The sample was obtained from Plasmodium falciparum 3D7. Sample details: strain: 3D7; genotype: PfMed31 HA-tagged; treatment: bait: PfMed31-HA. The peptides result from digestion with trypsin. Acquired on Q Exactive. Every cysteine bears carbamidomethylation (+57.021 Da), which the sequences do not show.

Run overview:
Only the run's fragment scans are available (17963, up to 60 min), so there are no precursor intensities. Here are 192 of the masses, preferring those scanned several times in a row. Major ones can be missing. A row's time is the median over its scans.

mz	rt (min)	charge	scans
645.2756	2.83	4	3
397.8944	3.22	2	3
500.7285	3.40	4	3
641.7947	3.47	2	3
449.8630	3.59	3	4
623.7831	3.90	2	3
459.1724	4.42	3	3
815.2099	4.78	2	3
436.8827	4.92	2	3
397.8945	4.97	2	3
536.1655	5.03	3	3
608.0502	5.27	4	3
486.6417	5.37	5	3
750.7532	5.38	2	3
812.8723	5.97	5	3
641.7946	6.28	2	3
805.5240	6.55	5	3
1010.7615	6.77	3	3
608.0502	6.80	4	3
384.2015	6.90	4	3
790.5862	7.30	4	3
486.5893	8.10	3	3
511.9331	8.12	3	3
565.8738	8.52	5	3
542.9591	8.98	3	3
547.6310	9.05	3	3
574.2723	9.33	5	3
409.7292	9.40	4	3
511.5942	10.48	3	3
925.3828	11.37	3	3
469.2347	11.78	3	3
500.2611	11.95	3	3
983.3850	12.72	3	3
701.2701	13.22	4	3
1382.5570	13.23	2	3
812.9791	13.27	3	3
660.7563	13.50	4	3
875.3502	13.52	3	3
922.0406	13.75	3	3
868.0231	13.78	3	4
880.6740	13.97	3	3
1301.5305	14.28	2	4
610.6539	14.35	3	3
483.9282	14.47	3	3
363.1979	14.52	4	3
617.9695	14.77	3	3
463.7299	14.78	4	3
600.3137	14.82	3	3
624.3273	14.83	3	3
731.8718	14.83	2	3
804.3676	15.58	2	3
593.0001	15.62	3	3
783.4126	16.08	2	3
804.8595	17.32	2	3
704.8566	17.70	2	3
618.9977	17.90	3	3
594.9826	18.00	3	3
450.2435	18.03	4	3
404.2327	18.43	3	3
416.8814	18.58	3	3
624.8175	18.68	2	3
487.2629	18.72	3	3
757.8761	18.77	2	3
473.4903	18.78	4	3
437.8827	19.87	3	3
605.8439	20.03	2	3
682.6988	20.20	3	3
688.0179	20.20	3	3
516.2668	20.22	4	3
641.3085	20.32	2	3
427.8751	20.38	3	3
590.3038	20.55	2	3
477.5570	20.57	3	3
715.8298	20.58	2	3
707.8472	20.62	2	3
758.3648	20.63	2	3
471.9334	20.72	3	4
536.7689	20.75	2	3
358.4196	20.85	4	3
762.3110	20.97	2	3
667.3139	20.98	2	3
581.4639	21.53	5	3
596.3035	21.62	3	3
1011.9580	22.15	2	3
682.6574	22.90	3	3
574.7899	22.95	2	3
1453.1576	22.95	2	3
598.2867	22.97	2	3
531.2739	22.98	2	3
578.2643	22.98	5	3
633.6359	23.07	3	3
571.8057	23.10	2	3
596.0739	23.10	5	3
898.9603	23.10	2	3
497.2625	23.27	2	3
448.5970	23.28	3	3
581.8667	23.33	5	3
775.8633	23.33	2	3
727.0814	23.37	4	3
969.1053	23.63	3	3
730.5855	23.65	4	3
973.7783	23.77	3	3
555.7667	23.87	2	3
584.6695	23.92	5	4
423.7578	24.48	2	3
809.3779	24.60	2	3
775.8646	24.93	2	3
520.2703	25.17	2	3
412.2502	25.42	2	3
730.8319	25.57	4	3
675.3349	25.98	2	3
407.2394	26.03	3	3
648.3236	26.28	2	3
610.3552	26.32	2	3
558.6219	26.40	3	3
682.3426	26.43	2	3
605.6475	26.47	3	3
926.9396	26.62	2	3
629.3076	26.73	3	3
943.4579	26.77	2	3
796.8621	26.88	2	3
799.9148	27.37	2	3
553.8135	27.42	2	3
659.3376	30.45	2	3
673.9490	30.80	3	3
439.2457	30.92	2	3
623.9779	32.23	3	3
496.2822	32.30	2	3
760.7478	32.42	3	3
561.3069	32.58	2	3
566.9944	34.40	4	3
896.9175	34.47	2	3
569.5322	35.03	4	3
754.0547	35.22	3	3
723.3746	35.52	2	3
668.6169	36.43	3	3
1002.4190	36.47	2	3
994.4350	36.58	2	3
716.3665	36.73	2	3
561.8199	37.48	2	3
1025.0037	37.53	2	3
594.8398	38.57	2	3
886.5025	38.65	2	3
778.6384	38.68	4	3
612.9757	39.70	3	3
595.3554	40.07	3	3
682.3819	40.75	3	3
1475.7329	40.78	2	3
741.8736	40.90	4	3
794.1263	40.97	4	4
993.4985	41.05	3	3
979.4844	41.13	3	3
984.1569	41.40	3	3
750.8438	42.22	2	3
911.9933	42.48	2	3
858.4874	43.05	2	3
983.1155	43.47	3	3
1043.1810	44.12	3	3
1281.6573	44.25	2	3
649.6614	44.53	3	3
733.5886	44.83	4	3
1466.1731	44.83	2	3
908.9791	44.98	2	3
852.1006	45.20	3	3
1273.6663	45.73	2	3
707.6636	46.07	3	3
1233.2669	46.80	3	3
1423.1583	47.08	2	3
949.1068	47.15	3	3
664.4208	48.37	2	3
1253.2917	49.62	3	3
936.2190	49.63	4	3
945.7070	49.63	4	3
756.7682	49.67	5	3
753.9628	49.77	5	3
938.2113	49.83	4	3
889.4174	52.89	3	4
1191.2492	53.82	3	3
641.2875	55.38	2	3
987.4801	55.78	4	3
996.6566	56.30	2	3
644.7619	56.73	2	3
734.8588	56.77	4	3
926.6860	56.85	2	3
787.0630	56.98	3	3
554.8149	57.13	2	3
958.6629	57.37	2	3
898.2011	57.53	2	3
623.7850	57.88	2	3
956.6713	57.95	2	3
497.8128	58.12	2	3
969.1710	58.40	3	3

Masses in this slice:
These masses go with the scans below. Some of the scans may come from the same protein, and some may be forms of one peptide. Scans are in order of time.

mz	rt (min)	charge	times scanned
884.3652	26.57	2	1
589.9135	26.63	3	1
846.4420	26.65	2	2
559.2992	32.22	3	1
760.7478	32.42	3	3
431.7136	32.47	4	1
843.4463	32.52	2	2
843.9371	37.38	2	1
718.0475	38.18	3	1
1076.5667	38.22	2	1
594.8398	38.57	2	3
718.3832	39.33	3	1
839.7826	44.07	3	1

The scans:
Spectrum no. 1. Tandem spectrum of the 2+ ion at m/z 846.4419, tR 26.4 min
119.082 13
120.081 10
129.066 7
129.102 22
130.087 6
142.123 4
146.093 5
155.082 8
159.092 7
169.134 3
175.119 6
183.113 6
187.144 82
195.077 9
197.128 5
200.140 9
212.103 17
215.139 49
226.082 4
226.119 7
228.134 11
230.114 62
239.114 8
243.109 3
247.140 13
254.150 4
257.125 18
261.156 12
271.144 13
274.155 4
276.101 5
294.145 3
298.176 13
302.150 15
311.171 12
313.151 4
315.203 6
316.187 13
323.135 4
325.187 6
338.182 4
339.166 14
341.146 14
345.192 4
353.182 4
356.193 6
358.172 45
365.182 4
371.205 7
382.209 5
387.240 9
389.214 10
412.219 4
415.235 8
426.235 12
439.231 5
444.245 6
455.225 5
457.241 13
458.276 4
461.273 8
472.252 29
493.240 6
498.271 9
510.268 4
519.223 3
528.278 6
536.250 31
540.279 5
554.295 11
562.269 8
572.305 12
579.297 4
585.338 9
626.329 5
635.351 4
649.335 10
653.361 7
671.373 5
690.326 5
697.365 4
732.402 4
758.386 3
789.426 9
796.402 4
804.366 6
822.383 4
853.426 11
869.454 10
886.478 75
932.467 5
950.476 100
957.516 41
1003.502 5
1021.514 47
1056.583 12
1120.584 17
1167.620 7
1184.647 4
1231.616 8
Proposed sequence: TITQQVAPGFIM(ox)QNK 99%
Protein: DnaJ protein, putative (PF3D7_0629200, C6KTC7)
Fragment matches:
- F immonium, 120.081
- y1-H2O, 129.102
- y1-NH3, 130.087
- a2, 187.144
- b2-H2O, 197.128
- b2, 215.139
- int APG, 226.119
- y2, 261.156
- b3-H2O, 298.176
- int PGF, 302.150
- b3, 316.187
- int VAPG, 325.187
- int QQV, 356.193
- int TQQ, 358.172
- y3-H2O, 371.205
- y3, 389.214
- int PGFI, 415.235
- b4-H2O, 426.235
- b4, 444.245
- int TQQV, 457.241
- y4-CH4SO, 472.252
- y4-NH3, 519.223
- y4, 536.250
- b5-H2O, 554.295
- int PGFIM(ox), 562.269
- b5, 572.305
- y5-CH4SO, 585.338
- y5, 649.335
- b6-H2O, 653.361
- b6, 671.373
- int PGFIM(ox)Q, 690.326
- y6-CH4SO, 732.402
- y7-CH4SO, 789.426
- y6, 796.402
- y7, 853.426
- y8-CH4SO, 886.478
- y8, 950.476
- y9-CH4SO, 957.516
- y9, 1021.514
- y10-CH4SO, 1056.583
- y10, 1120.584
- y11-CH4SO, 1184.647
- y11-NH3, 1231.616

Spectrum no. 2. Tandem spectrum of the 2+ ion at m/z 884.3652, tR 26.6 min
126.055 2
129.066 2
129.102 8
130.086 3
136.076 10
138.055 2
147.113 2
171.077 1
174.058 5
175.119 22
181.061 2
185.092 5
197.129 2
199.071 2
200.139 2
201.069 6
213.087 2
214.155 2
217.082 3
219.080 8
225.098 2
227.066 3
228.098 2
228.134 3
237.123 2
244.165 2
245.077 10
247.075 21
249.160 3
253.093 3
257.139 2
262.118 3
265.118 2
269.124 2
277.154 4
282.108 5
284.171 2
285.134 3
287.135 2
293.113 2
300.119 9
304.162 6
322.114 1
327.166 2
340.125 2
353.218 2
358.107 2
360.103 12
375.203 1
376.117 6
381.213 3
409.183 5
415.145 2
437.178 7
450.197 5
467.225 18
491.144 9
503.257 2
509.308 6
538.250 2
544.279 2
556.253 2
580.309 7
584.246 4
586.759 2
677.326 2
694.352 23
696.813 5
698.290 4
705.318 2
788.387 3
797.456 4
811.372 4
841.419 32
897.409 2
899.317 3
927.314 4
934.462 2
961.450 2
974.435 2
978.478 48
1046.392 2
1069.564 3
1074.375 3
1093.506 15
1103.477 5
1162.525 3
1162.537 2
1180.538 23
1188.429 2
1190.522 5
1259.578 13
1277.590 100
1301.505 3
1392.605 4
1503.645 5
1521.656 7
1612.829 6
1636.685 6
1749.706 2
Proposed sequence: MDEDPSDHFNIYER 99%
Protein: DnaJ protein, putative (PF3D7_0629200, C6KTC7)
Fragment matches:
- Y immonium, 136.076
- y1, 175.119
- int PS, 185.092
- int NI-CO, 200.139
- int DP, 213.087
- int DE-CO, 217.082
- a2, 219.080
- int DH-CO, 225.098
- int DE-H2O, 227.066
- int NI, 228.134
- int DE, 245.077
- b2, 247.075
- int IY-CO, 249.160
- int DH, 253.093
- int HF-CO, 257.139
- int FN, 262.118
- int YE-CO, 265.118
- int IY, 277.154
- int DPS-H2O, 282.108
- int HF, 285.134
- y2-NH3, 287.135
- int YE, 293.113
- int DPS, 300.119
- y2, 304.162
- int SDH-H2O, 322.114
- int SDH, 340.125
- b3-H2O, 358.107
- int DED, 360.103
- int FNI, 375.203
- b3, 376.117
- int DPSD, 415.145
- int PSDH, 437.178
- y3-NH3, 450.197
- y3, 467.225
- b4, 491.144
- y8-H2O++, 538.250
- y4, 580.309
- int PSDHF, 584.246
- y5-NH3, 677.326
- y5, 694.352
- y11++, 696.813
- int PSDHFN, 698.290
- y6, 841.419
- a8, 899.317
- b8, 927.314
- y7-NH3, 961.450
- y7, 978.478
- a9, 1046.392
- b9, 1074.375
- y8, 1093.506
- y9-H2O, 1162.525
- y9, 1180.538
- b10, 1188.429
- y10-H2O, 1259.578
- y10, 1277.590
- b11, 1301.505
- y11, 1392.605
- y12-H2O, 1503.645
- y12, 1521.656
- y13, 1636.685

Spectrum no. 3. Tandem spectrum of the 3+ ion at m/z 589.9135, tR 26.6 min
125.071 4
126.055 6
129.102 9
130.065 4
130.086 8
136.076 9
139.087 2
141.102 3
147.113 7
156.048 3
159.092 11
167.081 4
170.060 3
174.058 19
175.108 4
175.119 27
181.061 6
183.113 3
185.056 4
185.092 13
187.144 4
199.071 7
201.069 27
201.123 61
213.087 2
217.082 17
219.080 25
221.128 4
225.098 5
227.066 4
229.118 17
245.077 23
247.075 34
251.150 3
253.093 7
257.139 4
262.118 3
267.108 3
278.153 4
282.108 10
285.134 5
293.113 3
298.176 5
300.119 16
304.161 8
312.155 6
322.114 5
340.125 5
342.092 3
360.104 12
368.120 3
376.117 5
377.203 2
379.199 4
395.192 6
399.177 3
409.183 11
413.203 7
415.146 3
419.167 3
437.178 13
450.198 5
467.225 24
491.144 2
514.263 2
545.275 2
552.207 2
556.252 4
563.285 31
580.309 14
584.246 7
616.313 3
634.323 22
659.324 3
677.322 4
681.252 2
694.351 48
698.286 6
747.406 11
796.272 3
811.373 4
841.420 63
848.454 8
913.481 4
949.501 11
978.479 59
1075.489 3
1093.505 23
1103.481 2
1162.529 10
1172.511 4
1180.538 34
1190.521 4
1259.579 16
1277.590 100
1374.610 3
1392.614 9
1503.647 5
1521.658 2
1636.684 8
The same neutral mass as scan 2, at another charge and at about the same time. The peaks in common include that scan's y6, y7, y8, y9, y10, y11, y12 and y13.
Proposed sequence: MDEDPSDHFNIYER 99%
Protein: DnaJ protein, putative (PF3D7_0629200, C6KTC7)
Fragment matches:
- Y immonium, 136.076
- int PS-H2O, 167.081
- y1, 175.119
- int PS, 185.092
- int DP, 213.087
- int DE-CO, 217.082
- a2, 219.080
- int DH-CO, 225.098
- int DE-H2O, 227.066
- int DE, 245.077
- b2, 247.075
- int DH, 253.093
- int HF-CO, 257.139
- int FN, 262.118
- int DPS-H2O, 282.108
- int HF, 285.134
- int YE, 293.113
- int DPS, 300.119
- y2, 304.161
- int SDH-H2O, 322.114
- int SDH, 340.125
- int DED-H2O, 342.092
- int DED, 360.104
- b3, 376.117
- int HFN, 399.177
- int DPSD, 415.146
- int PSDH, 437.178
- y3-NH3, 450.198
- y3, 467.225
- b4, 491.144
- y4-NH3, 563.285
- y4, 580.309
- int PSDHF, 584.246
- y5-NH3, 677.322
- y5, 694.351
- int PSDHFN, 698.286
- y6, 841.420
- y7, 978.479
- y8-H2O, 1075.489
- y8, 1093.505
- y9-H2O, 1162.529
- y9, 1180.538
- y10-H2O, 1259.579
- y10, 1277.590
- y11-H2O, 1374.610
- y11, 1392.614
- y12-H2O, 1503.647
- y12, 1521.658
- y13, 1636.684
Probably co-isolated: DITTLAPSTMK/2 at m/z 589.31, with y1 147.113, b2 229.118, y2 278.153, y3 379.199, y6 634.323, y7 747.406, y8 848.454, y9 949.501

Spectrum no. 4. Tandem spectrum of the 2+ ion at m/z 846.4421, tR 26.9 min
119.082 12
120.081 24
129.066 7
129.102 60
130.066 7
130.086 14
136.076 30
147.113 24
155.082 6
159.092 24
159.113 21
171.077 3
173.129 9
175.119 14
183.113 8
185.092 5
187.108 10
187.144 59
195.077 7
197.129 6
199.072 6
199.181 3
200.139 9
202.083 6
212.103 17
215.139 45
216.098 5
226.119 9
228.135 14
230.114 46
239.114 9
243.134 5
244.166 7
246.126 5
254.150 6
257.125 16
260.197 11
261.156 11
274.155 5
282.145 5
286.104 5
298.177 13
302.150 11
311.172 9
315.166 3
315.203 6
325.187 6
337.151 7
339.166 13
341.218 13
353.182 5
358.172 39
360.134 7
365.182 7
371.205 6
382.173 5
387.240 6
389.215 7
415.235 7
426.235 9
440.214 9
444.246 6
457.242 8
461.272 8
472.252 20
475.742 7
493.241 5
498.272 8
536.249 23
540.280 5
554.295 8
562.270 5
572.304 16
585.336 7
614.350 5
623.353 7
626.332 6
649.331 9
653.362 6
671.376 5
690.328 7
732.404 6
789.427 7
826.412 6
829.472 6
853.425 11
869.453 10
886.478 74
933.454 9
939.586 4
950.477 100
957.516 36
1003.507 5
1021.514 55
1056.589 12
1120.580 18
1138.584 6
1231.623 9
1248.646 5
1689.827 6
Same precursor as scan 1. Recurring here: that scan's y2, y3, y4, y5, y7, y8, y9 and y10.
Proposed sequence: TITQQVAPGFIM(ox)QNK 99%
Protein: DnaJ protein, putative (PF3D7_0629200, C6KTC7)
Fragment matches:
- F immonium, 120.081
- y1-H2O, 129.102
- y1-NH3, 130.086
- y1, 147.113
- a2, 187.144
- b2-H2O, 197.129
- b2, 215.139
- int APG, 226.119
- y2, 261.156
- b3-H2O, 298.177
- int PGF, 302.150
- int VAPG, 325.187
- int TQQ, 358.172
- y3-H2O, 371.205
- y3, 389.215
- int PGFI, 415.235
- b4-H2O, 426.235
- b4, 444.246
- int TQQV, 457.242
- y4-CH4SO, 472.252
- y8++, 475.742
- y4, 536.249
- b5-H2O, 554.295
- int PGFIM(ox), 562.270
- b5, 572.304
- y5-CH4SO, 585.336
- y5, 649.331
- b6-H2O, 653.362
- b6, 671.376
- int PGFIM(ox)Q, 690.328
- y6-CH4SO, 732.404
- y7-CH4SO, 789.427
- y7, 853.425
- y8-CH4SO, 886.478
- y8-NH3, 933.454
- y8, 950.477
- y9-CH4SO, 957.516
- y9, 1021.514
- y10-CH4SO, 1056.589
- y10, 1120.580
- y11-NH3, 1231.623
- y11, 1248.646

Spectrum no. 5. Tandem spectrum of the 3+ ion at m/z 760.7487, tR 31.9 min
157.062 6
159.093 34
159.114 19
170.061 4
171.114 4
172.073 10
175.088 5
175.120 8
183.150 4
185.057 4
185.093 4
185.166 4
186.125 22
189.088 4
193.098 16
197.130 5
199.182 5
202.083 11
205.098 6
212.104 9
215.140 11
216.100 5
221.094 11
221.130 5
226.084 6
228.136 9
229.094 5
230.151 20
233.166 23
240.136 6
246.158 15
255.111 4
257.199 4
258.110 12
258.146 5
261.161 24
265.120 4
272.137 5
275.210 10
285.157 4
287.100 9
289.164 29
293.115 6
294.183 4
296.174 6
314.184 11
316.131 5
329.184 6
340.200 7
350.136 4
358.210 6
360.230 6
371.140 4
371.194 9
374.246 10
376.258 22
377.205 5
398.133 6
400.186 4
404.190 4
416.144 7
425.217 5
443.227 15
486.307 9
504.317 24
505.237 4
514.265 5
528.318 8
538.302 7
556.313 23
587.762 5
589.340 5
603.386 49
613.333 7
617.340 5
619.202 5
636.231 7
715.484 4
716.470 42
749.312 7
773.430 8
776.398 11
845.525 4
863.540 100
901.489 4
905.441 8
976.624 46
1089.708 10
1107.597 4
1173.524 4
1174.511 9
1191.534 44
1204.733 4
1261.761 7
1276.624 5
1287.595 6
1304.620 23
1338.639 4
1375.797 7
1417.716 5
Proposed sequence: GKQEIGYENGDIIFIVQTKK 99%
Protein: DnaJ protein, putative (PF3D7_0629200, C6KTC7)
Fragment matches:
- int IG, 171.114
- int NG, 172.073
- b2, 186.125
- int GY-CO, 193.098
- int GY, 221.094
- int VQ, 228.136
- int TK, 230.151
- int IF-CO, 233.166
- y2-H2O, 257.199
- int QE, 258.110
- int IF, 261.161
- int YE-CO, 265.120
- y2, 275.210
- int NGD, 287.100
- int YE, 293.115
- b3-H2O, 296.174
- b3, 314.184
- int VQT, 329.184
- int QTK-H2O, 340.200
- int GYE, 350.136
- int QTK, 358.210
- int FIV, 360.230
- int QEI, 371.194
- int IIF, 374.246
- y3, 376.258
- int NGDI, 400.186
- int ENGD, 416.144
- b4-H2O, 425.217
- b4, 443.227
- y4-H2O, 486.307
- y4, 504.317
- a5, 528.318
- b5-H2O, 538.302
- b5, 556.313
- b11-NH3++, 587.762
- y5, 603.386
- b6, 613.333
- y6, 716.470
- b7, 776.398
- y7-H2O, 845.525
- y7, 863.540
- b8, 905.441
- y8, 976.624
- y9, 1089.708
- b11-H2O, 1173.524
- b11-NH3, 1174.511
- b11, 1191.534
- y10, 1204.733
- y11, 1261.761
- a12, 1276.624
- b12-NH3, 1287.595
- b12, 1304.620
- y12, 1375.797
- b13, 1417.716

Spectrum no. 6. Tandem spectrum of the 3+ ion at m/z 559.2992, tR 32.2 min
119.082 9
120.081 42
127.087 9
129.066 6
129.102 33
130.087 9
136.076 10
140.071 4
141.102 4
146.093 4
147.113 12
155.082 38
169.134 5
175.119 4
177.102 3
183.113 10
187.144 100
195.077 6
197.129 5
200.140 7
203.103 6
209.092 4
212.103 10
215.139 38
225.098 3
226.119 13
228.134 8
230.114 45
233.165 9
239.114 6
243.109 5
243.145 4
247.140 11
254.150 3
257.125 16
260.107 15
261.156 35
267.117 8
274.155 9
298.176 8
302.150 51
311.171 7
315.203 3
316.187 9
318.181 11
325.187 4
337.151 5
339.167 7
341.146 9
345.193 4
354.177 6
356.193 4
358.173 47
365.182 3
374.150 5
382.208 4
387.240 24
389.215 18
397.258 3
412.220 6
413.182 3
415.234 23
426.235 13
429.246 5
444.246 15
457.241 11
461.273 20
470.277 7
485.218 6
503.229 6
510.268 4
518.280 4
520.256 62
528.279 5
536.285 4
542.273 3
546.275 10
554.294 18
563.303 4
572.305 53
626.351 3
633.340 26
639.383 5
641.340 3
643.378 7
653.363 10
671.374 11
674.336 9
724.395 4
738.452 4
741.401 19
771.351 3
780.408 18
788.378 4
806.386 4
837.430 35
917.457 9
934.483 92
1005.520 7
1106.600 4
Compared with scan 1, this peptide measures about 15.99 Da lighter. The peaks in common include scan 1's b2, b3, b4, b5, b6, y2 and y3. Shifted by that mass: scan 1's y4 to 520.256, y5 to 633.340, y6 to 780.408, y7 to 837.430, y8 to 934.483.
Proposed sequence: TITQQVAPGFIMQNK 99%
Protein: DnaJ protein, putative (PF3D7_0629200, C6KTC7)
Fragment matches:
- F immonium, 120.081
- int PG-CO, 127.087
- y1-H2O, 129.102
- y1-NH3, 130.087
- y1, 147.113
- int PG, 155.082
- a2, 187.144
- b2-H2O, 197.129
- int QV-CO, 200.140
- int TQ-H2O, 212.103
- b2, 215.139
- int APG, 226.119
- int QV, 228.134
- int TQ, 230.114
- int QN, 243.109
- y2-H2O, 243.145
- int QQ, 257.125
- int MQ, 260.107
- y2, 261.156
- b3-H2O, 298.176
- int PGF, 302.150
- b3, 316.187
- int GFI, 318.181
- int VAPG, 325.187
- int QQV, 356.193
- int TQQ, 358.173
- int MQN, 374.150
- y3, 389.215
- int PGFI, 415.234
- b4-H2O, 426.235
- b4, 444.246
- int TQQV, 457.241
- y4-NH3, 503.229
- y4, 520.256
- int PGFIM, 546.275
- b5-H2O, 554.294
- b5, 572.305
- y5, 633.340
- a6, 643.378
- b6-H2O, 653.363
- b6, 671.374
- int PGFIMQ, 674.336
- b7-H2O, 724.395
- y6, 780.408
- y7, 837.430
- y8-NH3, 917.457
- y8, 934.483
- y9, 1005.520

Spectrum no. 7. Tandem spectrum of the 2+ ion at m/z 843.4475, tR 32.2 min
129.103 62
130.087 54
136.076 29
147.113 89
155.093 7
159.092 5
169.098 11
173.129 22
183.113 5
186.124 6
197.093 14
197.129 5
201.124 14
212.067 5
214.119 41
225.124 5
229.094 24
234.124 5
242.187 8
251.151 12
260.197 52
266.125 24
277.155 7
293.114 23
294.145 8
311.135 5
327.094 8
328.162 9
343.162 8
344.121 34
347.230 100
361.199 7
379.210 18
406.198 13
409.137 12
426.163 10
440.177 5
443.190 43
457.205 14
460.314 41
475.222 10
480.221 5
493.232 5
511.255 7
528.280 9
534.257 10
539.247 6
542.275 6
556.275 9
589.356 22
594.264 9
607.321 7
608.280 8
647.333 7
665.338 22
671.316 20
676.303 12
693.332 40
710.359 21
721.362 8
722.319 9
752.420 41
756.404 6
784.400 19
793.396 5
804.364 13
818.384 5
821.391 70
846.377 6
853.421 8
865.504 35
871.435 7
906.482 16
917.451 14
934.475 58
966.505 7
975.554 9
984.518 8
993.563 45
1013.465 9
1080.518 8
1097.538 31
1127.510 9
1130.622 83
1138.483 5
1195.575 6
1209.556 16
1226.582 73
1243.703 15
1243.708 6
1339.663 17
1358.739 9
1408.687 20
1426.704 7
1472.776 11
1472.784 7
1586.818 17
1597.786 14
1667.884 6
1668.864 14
Proposed sequence: VNNDLHQIYEISLK 99%
Protein: DnaJ protein, putative (PF3D7_0629200, C6KTC7)
Fragment matches:
- y1-H2O, 129.103
- y1-NH3, 130.087
- Y immonium, 136.076
- y1, 147.113
- int IS-CO, 173.129
- int IS-H2O, 183.113
- a2, 186.124
- b2-NH3, 197.093
- int IS, 201.124
- b2, 214.119
- int NN, 229.094
- y2-H2O, 242.187
- int LH, 251.151
- y2, 260.197
- int HQ, 266.125
- int IY, 277.155
- int YE, 293.114
- b3-NH3, 311.135
- b3, 328.162
- int NDL, 343.162
- int NND, 344.121
- y3, 347.230
- int LHQ, 379.210
- int IYE, 406.198
- b4-NH3, 426.163
- b4, 443.190
- int NNDL, 457.205
- y4, 460.314
- int NDLH, 480.221
- int YEIS, 493.232
- a5, 528.280
- int QIYE, 534.257
- b5-NH3, 539.247
- int HQIY, 542.275
- b5, 556.275
- y5, 589.356
- a6, 665.338
- b6-NH3, 676.303
- b6, 693.332
- y6, 752.420
- a7, 793.396
- b7-NH3, 804.364
- b7, 821.391
- y7, 865.504
- a8, 906.482
- b8-NH3, 917.451
- b8, 934.475
- y8-H2O, 975.554
- y8, 993.563
- b9-NH3, 1080.518
- b9, 1097.538
- y9, 1130.622
- b10-NH3, 1209.556
- b10, 1226.582
- y10, 1243.703
- b11, 1339.663
- y11, 1358.739
- b12-H2O, 1408.687
- b12, 1426.704
- y12, 1472.776
- y13, 1586.818

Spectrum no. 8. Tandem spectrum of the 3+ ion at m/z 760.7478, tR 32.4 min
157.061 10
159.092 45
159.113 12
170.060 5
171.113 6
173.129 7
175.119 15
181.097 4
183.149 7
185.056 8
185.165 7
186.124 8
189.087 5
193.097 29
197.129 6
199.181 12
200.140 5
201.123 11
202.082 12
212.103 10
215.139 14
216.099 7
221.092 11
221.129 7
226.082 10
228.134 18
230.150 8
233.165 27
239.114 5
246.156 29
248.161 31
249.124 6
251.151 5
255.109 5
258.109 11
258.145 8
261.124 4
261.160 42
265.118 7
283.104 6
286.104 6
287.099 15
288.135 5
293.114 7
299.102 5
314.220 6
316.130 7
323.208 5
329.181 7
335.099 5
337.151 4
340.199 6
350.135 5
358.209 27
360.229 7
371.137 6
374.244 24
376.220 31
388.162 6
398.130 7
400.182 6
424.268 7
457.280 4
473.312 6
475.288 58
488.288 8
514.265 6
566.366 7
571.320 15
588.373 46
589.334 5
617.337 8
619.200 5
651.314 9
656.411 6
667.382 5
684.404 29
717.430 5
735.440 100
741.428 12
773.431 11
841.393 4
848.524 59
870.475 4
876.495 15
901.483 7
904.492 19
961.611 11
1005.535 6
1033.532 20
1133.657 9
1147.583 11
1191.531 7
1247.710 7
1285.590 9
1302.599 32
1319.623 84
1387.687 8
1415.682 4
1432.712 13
Proposed sequence: KGKQEIGYENGDIIFIVQTK 99%
Protein: DnaJ protein, putative (PF3D7_0629200, C6KTC7)
Fragment matches:
- int IG, 171.113
- b2, 186.124
- int GY-CO, 193.097
- int VQ-CO, 200.140
- int GY, 221.092
- int VQ, 228.134
- y2-H2O, 230.150
- int IF-CO, 233.165
- y2, 248.161
- int QE, 258.109
- int IF, 261.160
- int YE-CO, 265.118
- int NGD, 287.099
- int YE, 293.114
- b3, 314.220
- int VQT, 329.181
- int GYE, 350.135
- y3-H2O, 358.209
- int FIV, 360.229
- int IIF, 374.244
- y3, 376.220
- int NGDI, 400.182
- b4-H2O, 424.268
- y4-H2O, 457.280
- int IFIV, 473.312
- y4, 475.288
- int FIVQ, 488.288
- b5, 571.320
- y5, 588.373
- b12-H2O++, 651.314
- a6, 656.411
- b6-NH3, 667.382
- b6, 684.404
- y6-H2O, 717.430
- y6, 735.440
- b7, 741.428
- y7, 848.524
- a8, 876.495
- b8, 904.492
- y8, 961.611
- a9, 1005.535
- b9, 1033.532
- y10, 1133.657
- b10, 1147.583
- y11, 1247.710
- b12-NH3, 1302.599
- b12, 1319.623
- b13-NH3, 1415.682
- b13, 1432.712

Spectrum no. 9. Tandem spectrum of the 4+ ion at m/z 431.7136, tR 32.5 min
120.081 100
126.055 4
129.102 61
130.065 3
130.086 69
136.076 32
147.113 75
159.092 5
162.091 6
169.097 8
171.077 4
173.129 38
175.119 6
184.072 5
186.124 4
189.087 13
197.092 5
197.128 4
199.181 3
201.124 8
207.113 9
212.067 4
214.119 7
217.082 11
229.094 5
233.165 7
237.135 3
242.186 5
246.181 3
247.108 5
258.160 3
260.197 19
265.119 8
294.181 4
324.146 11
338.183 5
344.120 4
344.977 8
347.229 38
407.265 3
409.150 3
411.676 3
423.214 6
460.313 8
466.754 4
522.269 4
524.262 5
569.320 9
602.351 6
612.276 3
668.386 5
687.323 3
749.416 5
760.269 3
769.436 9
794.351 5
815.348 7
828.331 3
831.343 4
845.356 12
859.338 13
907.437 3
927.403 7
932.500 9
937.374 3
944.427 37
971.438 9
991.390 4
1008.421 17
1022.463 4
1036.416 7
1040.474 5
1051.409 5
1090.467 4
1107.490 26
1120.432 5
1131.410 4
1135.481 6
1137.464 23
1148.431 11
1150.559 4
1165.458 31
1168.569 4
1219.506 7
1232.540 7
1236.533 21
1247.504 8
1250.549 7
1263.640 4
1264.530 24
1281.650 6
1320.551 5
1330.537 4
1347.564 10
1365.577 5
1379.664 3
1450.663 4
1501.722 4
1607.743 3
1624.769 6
Proposed sequence: no confident match

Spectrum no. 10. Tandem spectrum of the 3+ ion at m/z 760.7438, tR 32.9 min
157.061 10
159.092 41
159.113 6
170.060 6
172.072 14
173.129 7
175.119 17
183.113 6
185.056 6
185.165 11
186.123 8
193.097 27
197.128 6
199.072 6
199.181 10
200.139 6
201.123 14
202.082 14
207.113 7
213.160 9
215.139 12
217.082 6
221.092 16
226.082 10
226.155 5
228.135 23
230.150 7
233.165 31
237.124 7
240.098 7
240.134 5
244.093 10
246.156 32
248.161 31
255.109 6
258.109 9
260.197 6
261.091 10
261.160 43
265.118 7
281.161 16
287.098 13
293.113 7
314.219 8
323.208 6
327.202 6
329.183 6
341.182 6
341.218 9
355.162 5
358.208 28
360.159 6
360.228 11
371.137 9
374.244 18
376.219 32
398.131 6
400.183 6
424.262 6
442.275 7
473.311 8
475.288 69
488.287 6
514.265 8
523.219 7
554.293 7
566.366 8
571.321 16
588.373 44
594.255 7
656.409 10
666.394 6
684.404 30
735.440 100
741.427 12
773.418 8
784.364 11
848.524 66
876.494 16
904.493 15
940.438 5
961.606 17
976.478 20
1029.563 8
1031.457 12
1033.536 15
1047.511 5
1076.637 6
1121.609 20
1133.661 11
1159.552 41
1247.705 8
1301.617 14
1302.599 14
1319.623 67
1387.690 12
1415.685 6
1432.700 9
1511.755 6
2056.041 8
Same precursor as scan 8. Shared peaks include scan 8's y3, y4, y5, y6, y7, y8, y10 and y11.
Proposed sequence: KGKQEIGYENGDIIFIVQTK 99%
Protein: DnaJ protein, putative (PF3D7_0629200, C6KTC7)
Fragment matches:
- int NG, 172.072
- int IV-CO, 185.165
- b2, 186.123
- int GY-CO, 193.097
- int VQ-CO, 200.139
- int IV, 213.160
- int GY, 221.092
- int EN-H2O, 226.082
- int VQ, 228.135
- y2-H2O, 230.150
- int IF-CO, 233.165
- int QE-H2O, 240.098
- int EN, 244.093
- y2, 248.161
- int QE, 258.109
- int IF, 261.160
- int YE-CO, 265.118
- int NGD, 287.098
- int YE, 293.113
- b3, 314.219
- int VQT, 329.183
- int IVQ, 341.218
- y3-H2O, 358.208
- int FIV, 360.228
- int IIF, 374.244
- y3, 376.219
- int NGDI, 400.183
- b4, 442.275
- int IFIV, 473.311
- y4, 475.288
- int FIVQ, 488.287
- b5-NH3, 554.293
- b5, 571.321
- y5, 588.373
- a6, 656.409
- b6-H2O, 666.394
- b6, 684.404
- y6, 735.440
- b7, 741.427
- y7, 848.524
- a8, 876.494
- b8, 904.493
- y8, 961.606
- b9, 1033.536
- y9, 1076.637
- y10, 1133.661
- y11, 1247.705
- b12-H2O, 1301.617
- b12-NH3, 1302.599
- b12, 1319.623
- b13-NH3, 1415.685
- b13, 1432.700

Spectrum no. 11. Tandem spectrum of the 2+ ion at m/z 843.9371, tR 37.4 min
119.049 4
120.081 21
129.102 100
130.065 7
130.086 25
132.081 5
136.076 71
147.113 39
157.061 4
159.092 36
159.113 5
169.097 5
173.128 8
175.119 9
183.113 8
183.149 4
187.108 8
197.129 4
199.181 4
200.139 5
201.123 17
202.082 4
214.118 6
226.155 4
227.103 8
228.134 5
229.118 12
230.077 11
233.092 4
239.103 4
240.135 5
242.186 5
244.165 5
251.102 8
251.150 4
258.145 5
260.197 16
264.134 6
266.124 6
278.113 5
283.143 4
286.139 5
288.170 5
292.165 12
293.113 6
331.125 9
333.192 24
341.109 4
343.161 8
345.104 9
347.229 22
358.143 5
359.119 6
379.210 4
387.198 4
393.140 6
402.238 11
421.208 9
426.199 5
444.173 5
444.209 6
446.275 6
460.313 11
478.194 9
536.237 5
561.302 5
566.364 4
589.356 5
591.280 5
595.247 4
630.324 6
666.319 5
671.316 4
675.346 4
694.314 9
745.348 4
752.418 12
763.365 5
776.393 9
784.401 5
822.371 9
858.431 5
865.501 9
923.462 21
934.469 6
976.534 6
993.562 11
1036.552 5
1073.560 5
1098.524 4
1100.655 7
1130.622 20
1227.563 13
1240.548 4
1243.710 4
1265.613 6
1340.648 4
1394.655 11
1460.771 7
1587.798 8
Compared with scan 7, this peptide measures about 0.98 Da heavier. Recurring here: that scan's y3, y4, y5, y6, y7, y8, y9 and y10. Moved by the same mass: that scan's b4 to 444.173, b6 to 694.314, b7 to 822.371, b9 to 1098.524, b10 to 1227.563.
Proposed sequence: VNN(deam)DLHQIYEISLK 85% or VN(deam)NDLHQIYEISLK 10%
The doubt is over which residue is modified.
Protein: DnaJ protein, putative (PF3D7_0629200, C6KTC7)
Fragment matches (first sequence):
- y1-H2O, 129.102
- y1-NH3, 130.086
- Y immonium, 136.076
- y1, 147.113
- b2, 214.118
- y2-H2O, 242.186
- y2, 260.197
- int NN(deam)D, 345.104
- y3, 347.229
- int LHQ, 379.210
- b4, 444.173
- y4, 460.313
- y5, 589.356
- a6, 666.319
- b6, 694.314
- y6, 752.418
- b7, 822.371
- y7, 865.501
- y8-NH3, 976.534
- y8, 993.562
- b9, 1098.524
- y9, 1130.622
- b10, 1227.563
- y10, 1243.710
- b11, 1340.648
- y13, 1587.798

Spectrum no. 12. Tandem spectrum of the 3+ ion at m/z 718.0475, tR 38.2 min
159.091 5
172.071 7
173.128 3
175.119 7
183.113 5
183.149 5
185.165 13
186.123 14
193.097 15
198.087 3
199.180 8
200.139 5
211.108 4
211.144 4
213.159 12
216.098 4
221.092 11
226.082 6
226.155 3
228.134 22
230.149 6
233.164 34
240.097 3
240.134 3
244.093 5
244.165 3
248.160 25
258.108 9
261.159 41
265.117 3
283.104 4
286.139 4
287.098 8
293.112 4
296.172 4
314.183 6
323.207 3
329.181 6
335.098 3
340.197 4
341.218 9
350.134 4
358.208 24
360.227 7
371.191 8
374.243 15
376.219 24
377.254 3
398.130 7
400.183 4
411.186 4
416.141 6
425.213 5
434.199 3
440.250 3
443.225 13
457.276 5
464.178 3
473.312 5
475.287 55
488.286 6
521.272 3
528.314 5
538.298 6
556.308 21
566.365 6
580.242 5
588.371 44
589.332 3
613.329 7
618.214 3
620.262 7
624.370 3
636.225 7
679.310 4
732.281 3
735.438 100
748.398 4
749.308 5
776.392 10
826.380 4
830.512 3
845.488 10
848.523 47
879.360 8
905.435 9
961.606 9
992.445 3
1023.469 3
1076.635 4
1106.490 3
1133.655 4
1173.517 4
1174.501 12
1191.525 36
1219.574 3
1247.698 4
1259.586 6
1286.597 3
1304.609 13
Against scan 10, the neutral mass is about 128.09 Da lighter. The peaks in common include that scan's y4, y5, y6, y7, y8, y9, y10 and y11. Shifted by that mass: that scan's b4 to 314.183 (b3 here), b5 to 443.225 (b4 here), b6 to 556.308 (b5 here), b7 to 613.329 (b6 here), b8 to 776.392 (b7 here).
Proposed sequence: GKQEIGYENGDIIFIVQTK 99%
Protein: DnaJ protein, putative (PF3D7_0629200, C6KTC7)
Fragment matches:
- int NG, 172.071
- int IV-CO, 185.165
- b2, 186.123
- int GY-CO, 193.097
- int VQ-CO, 200.139
- int IV, 213.159
- int EN-CO, 216.098
- int GY, 221.092
- int EN-H2O, 226.082
- int VQ, 228.134
- y2-H2O, 230.149
- int IF-CO, 233.164
- int QE-H2O, 240.097
- int EN, 244.093
- y2, 248.160
- int QE, 258.108
- int IF, 261.159
- int YE-CO, 265.117
- int GDI, 286.139
- int NGD, 287.098
- int YE, 293.112
- b3-H2O, 296.172
- b3, 314.183
- int VQT, 329.181
- int IVQ, 341.218
- int GYE, 350.134
- y3-H2O, 358.208
- int FIV, 360.227
- int QEI, 371.191
- int IIF, 374.243
- y3, 376.219
- int NGDI, 400.183
- int ENGD, 416.141
- b4-H2O, 425.213
- b4, 443.225
- y4-H2O, 457.276
- int GYEN, 464.178
- int IFIV, 473.312
- y4, 475.287
- int FIVQ, 488.286
- a5, 528.314
- b5-H2O, 538.298
- b5, 556.308
- y5, 588.371
- b6, 613.329
- y6, 735.438
- a7, 748.398
- b7, 776.392
- y7-H2O, 830.512
- y7, 848.523
- b8, 905.435
- y8, 961.606
- y9, 1076.635
- y10, 1133.655
- b11-H2O, 1173.517
- b11-NH3, 1174.501
- b11, 1191.525
- y11, 1247.698
- b12-H2O, 1286.597
- b12, 1304.609

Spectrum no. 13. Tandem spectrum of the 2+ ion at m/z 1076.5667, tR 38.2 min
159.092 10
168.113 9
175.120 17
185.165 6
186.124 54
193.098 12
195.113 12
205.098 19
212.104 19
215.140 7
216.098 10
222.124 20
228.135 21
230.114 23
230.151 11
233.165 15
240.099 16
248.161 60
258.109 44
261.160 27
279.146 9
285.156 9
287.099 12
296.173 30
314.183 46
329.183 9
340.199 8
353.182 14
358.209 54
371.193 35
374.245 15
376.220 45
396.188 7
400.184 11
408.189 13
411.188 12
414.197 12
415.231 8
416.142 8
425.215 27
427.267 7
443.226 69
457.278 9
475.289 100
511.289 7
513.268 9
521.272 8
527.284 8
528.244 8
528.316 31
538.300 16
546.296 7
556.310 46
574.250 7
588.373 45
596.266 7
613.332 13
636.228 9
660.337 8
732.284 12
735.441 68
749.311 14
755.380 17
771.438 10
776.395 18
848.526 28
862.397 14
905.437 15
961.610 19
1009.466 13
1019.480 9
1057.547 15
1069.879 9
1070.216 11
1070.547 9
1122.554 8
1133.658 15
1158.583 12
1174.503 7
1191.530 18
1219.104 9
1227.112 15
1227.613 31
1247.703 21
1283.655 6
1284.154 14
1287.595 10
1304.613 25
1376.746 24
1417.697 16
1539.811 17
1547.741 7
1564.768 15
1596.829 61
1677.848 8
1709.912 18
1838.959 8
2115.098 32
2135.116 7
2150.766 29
Same neutral mass as scan 12, in a different charge state and at about the same time. Recurring here: that scan's y3, y4, y5, y6, y7, y8, y10 and y11.
Proposed sequence: GKQEIGYENGDIIFIVQTK 99%
Protein: DnaJ protein, putative (PF3D7_0629200, C6KTC7)
Fragment matches:
- b2-H2O, 168.113
- b2, 186.124
- int QT-H2O, 212.104
- int VQ, 228.135
- int QT, 230.114
- y2-H2O, 230.151
- int IF-CO, 233.165
- int QE-H2O, 240.099
- y2, 248.161
- int QE, 258.109
- int IF, 261.160
- int NGD, 287.099
- b3-H2O, 296.173
- b3, 314.183
- int VQT, 329.183
- int QEI-H2O, 353.182
- y3-H2O, 358.209
- int QEI, 371.193
- int IIF, 374.245
- y3, 376.220
- int NGDI, 400.184
- a4, 415.231
- int ENGD, 416.142
- b4-H2O, 425.215
- b4, 443.226
- y4-H2O, 457.278
- y4, 475.289
- a5, 528.316
- b5-H2O, 538.300
- b5, 556.310
- y5, 588.373
- b11++, 596.266
- b6, 613.332
- y6, 735.441
- b7, 776.395
- y7, 848.526
- b8, 905.437
- y8, 961.610
- b9, 1019.480
- y10, 1133.658
- b11-NH3, 1174.503
- b11, 1191.530
- y11, 1247.703
- b12-NH3, 1287.595
- b12, 1304.613
- y12, 1376.746
- b13, 1417.697
- y13, 1539.811
- b14-NH3, 1547.741
- b14, 1564.768
- y14, 1596.829
- b15, 1677.848
- y15, 1709.912
- y16, 1838.959

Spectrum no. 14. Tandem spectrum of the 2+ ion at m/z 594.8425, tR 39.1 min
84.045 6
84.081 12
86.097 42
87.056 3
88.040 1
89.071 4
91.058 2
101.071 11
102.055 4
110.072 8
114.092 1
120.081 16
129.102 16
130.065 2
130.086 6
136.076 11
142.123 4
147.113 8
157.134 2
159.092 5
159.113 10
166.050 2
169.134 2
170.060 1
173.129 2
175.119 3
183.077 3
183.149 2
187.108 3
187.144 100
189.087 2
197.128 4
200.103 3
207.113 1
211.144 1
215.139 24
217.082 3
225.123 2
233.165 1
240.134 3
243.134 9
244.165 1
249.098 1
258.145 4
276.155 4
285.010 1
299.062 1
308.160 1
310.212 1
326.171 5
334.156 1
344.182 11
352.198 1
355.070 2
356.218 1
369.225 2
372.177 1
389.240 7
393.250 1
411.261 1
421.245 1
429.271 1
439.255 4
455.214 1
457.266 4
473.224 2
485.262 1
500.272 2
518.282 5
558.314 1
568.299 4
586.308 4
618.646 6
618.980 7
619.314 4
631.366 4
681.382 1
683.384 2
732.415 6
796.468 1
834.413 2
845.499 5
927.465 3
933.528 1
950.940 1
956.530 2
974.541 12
Proposed sequence: TIELTLEIEK 99%
Protein: DnaJ protein, putative (PF3D7_0629200, C6KTC7)
Fragment matches:
- E-H2O immonium, 84.045
- K-NH3 immonium, 84.081
- L/I immonium, 86.097
- E immonium, 102.055
- y1-H2O, 129.102
- y1-NH3, 130.086
- y1, 147.113
- a2, 187.144
- b2-H2O, 197.128
- b2, 215.139
- int IE-H2O, 225.123
- int IE, 243.134
- y2-H2O, 258.145
- y2, 276.155
- b3-H2O, 326.171
- b3, 344.182
- int IEL, 356.218
- int EIE, 372.177
- y3, 389.240
- a4, 429.271
- b4-H2O, 439.255
- b4, 457.266
- int LEIE, 485.262
- y4-H2O, 500.272
- y4, 518.282
- b5, 558.314
- y5, 631.366
- y6, 732.415
- y7, 845.499
- y8-H2O, 956.530
- y8, 974.541

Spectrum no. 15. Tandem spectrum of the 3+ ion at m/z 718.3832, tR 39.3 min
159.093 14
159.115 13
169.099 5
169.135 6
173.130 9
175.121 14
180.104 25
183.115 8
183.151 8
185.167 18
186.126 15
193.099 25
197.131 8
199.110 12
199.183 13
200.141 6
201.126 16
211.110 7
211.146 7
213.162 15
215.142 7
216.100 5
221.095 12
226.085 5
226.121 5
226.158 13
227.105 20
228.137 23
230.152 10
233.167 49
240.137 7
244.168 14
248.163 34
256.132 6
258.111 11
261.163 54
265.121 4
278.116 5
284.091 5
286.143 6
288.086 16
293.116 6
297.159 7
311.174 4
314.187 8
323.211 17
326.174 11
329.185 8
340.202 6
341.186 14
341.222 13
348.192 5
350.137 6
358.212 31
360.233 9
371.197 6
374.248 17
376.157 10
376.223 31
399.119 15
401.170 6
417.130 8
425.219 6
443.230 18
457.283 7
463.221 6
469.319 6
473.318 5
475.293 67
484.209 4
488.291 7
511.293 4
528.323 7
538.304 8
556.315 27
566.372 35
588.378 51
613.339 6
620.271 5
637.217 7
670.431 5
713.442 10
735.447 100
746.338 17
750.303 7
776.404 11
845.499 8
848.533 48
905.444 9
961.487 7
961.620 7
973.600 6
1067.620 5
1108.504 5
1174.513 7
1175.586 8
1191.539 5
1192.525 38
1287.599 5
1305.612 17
Against scan 12, the neutral mass is about 1.01 Da heavier. Recurring here: that scan's b8, y2, y3, y4, y5, y6, y7 and y8. Shifted by that mass: scan 12's b11 to 1192.525, b12 to 1305.612.
Proposed sequence: GKQEIGYEN(deam)GDIIFIVQTK 65% or GKQEIGYENGDIIFIVQTK as its M+1 isotope 25%
Either deamidation, or the instrument picked a heavier isotope.
Protein: DnaJ protein, putative (PF3D7_0629200, C6KTC7)
Fragment matches (first sequence):
- b2-NH3, 169.099
- y3-NH3++, 180.104
- int IV-CO, 185.167
- b2, 186.126
- int GY-CO, 193.099
- int VQ-CO, 200.141
- int IV, 213.162
- int GY, 221.095
- int VQ, 228.137
- y2-H2O, 230.152
- int IF-CO, 233.167
- y2, 248.163
- int QE, 258.111
- int IF, 261.163
- int YE-CO, 265.121
- int GDI, 286.143
- int N(deam)GD, 288.086
- int YE, 293.116
- b3-NH3, 297.159
- int VQT-H2O, 311.174
- b3, 314.187
- int VQT, 329.185
- int IVQ, 341.222
- int GYE, 350.137
- y3-H2O, 358.212
- int FIV, 360.233
- int QEI, 371.197
- int IIF, 374.248
- y3, 376.223
- int N(deam)GDI, 401.170
- int EN(deam)GD, 417.130
- b4-H2O, 425.219
- b4, 443.230
- y4-H2O, 457.283
- int EIGY, 463.221
- int IFIV, 473.318
- y4, 475.293
- int FIVQ, 488.291
- a5, 528.323
- b5-H2O, 538.304
- b5, 556.315
- y5, 588.378
- b6, 613.339
- y6, 735.447
- b7, 776.404
- y7, 848.533
- b8, 905.444
- y8, 961.620
- b11-H2O, 1174.513
- b11, 1192.525
- b12-H2O, 1287.599
- b12, 1305.612

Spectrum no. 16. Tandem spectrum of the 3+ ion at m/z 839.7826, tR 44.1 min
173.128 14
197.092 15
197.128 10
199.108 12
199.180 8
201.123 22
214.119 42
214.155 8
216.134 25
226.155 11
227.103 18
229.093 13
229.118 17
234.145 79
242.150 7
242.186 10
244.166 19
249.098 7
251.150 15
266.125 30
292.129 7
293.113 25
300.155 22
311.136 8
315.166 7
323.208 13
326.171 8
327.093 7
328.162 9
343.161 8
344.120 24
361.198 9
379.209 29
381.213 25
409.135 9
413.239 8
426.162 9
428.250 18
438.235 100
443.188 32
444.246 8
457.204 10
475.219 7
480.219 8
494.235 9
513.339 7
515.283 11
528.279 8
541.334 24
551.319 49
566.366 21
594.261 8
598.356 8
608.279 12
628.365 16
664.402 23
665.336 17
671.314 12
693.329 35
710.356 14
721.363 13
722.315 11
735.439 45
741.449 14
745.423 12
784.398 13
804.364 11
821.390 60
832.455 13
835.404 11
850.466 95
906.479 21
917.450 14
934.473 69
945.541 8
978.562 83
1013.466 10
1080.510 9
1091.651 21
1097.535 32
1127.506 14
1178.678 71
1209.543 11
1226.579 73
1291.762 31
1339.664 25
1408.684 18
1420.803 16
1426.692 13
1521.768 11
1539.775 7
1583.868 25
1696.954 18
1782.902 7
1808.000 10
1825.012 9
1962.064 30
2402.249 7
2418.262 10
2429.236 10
Against scan 7, this peptide measures about 831.45 Da heavier. The peaks in common include that scan's b4, b6, b7, b8, b9, b10, b11 and b12. Shifted by that mass: that scan's y1 to 978.562 (y9 here), y2 to 1091.651 (y10 here), y3 to 1178.678 (y11 here), y4 to 1291.762 (y12 here), y5 to 1420.803 (y13 here).
Proposed sequence: VNNDLHQIYEISLKDALIGFSK 99%
Protein: DnaJ protein, putative (PF3D7_0629200, C6KTC7)
Fragment matches:
- int IS-CO, 173.128
- b2-NH3, 197.092
- int IS, 201.123
- b2, 214.119
- int QI-CO, 214.155
- y2-H2O, 216.134
- int NN, 229.093
- int DL, 229.118
- y2, 234.145
- int QI, 242.150
- int LK, 242.186
- int LH, 251.150
- int HQ, 266.125
- int GFS, 292.129
- int YE, 293.113
- int DAL, 300.155
- b3-NH3, 311.136
- int KDA, 315.166
- b3, 328.162
- int NDL, 343.161
- int NND, 344.120
- int LHQ, 379.209
- y3, 381.213
- int DALI, 413.239
- b4-NH3, 426.162
- int LKDA, 428.250
- y4, 438.235
- b4, 443.188
- int SLKD, 444.246
- int NNDL, 457.204
- int NDLH, 480.219
- int DLHQ, 494.235
- y5, 551.319
- y6, 664.402
- a6, 665.336
- b6, 693.329
- y7, 735.439
- b7-NH3, 804.364
- b7, 821.390
- y8-H2O, 832.455
- y8, 850.466
- a8, 906.479
- b8-NH3, 917.450
- b8, 934.473
- y9, 978.562
- b9-NH3, 1080.510
- y10, 1091.651
- b9, 1097.535
- y11, 1178.678
- b10-NH3, 1209.543
- b10, 1226.579
- y12, 1291.762
- b11, 1339.664
- b12-H2O, 1408.684
- y13, 1420.803
- b12, 1426.692
- b13-H2O, 1521.768
- b13, 1539.775
- y14, 1583.868
- y15, 1696.954
- b15, 1782.902
- y16, 1825.012
- y17, 1962.064
- y21, 2418.262

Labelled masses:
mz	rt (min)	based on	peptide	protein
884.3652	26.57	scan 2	MDEDPSDHFNIYER	DnaJ protein, putative (C6KTC7)
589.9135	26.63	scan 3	MDEDPSDHFNIYER	DnaJ protein, putative (C6KTC7)
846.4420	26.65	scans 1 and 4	TITQQVAPGFIM(ox)QNK	DnaJ protein, putative (C6KTC7)
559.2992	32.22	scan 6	TITQQVAPGFIMQNK	DnaJ protein, putative (C6KTC7)
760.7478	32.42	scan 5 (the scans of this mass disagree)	GKQEIGYENGDIIFIVQTKK	DnaJ protein, putative (C6KTC7)
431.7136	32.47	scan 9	no label	-
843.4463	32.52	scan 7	VNNDLHQIYEISLK	DnaJ protein, putative (C6KTC7)
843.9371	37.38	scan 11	VNN(deam)DLHQIYEISLK (site uncertain)	DnaJ protein, putative (C6KTC7)
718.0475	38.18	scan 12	GKQEIGYENGDIIFIVQTK	DnaJ protein, putative (C6KTC7)
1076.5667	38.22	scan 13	GKQEIGYENGDIIFIVQTK	DnaJ protein, putative (C6KTC7)
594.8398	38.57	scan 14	TIELTLEIEK	DnaJ protein, putative (C6KTC7)
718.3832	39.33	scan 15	GKQEIGYEN(deam)GDIIFIVQTK (uncertain)	DnaJ protein, putative (C6KTC7)
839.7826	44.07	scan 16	VNNDLHQIYEISLKDALIGFSK	DnaJ protein, putative (C6KTC7)

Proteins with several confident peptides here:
- Scans 1, 2, 3, 4, 5, 6, 7, 8, 10, 11, 12, 13, 14, 15 and 16: 8 peptides of DnaJ protein, putative (PF3D7_0629200, C6KTC7). These scans cover residues 123-136, 201-215, 244-253, 266-286 and 293-314 of its 380 residues.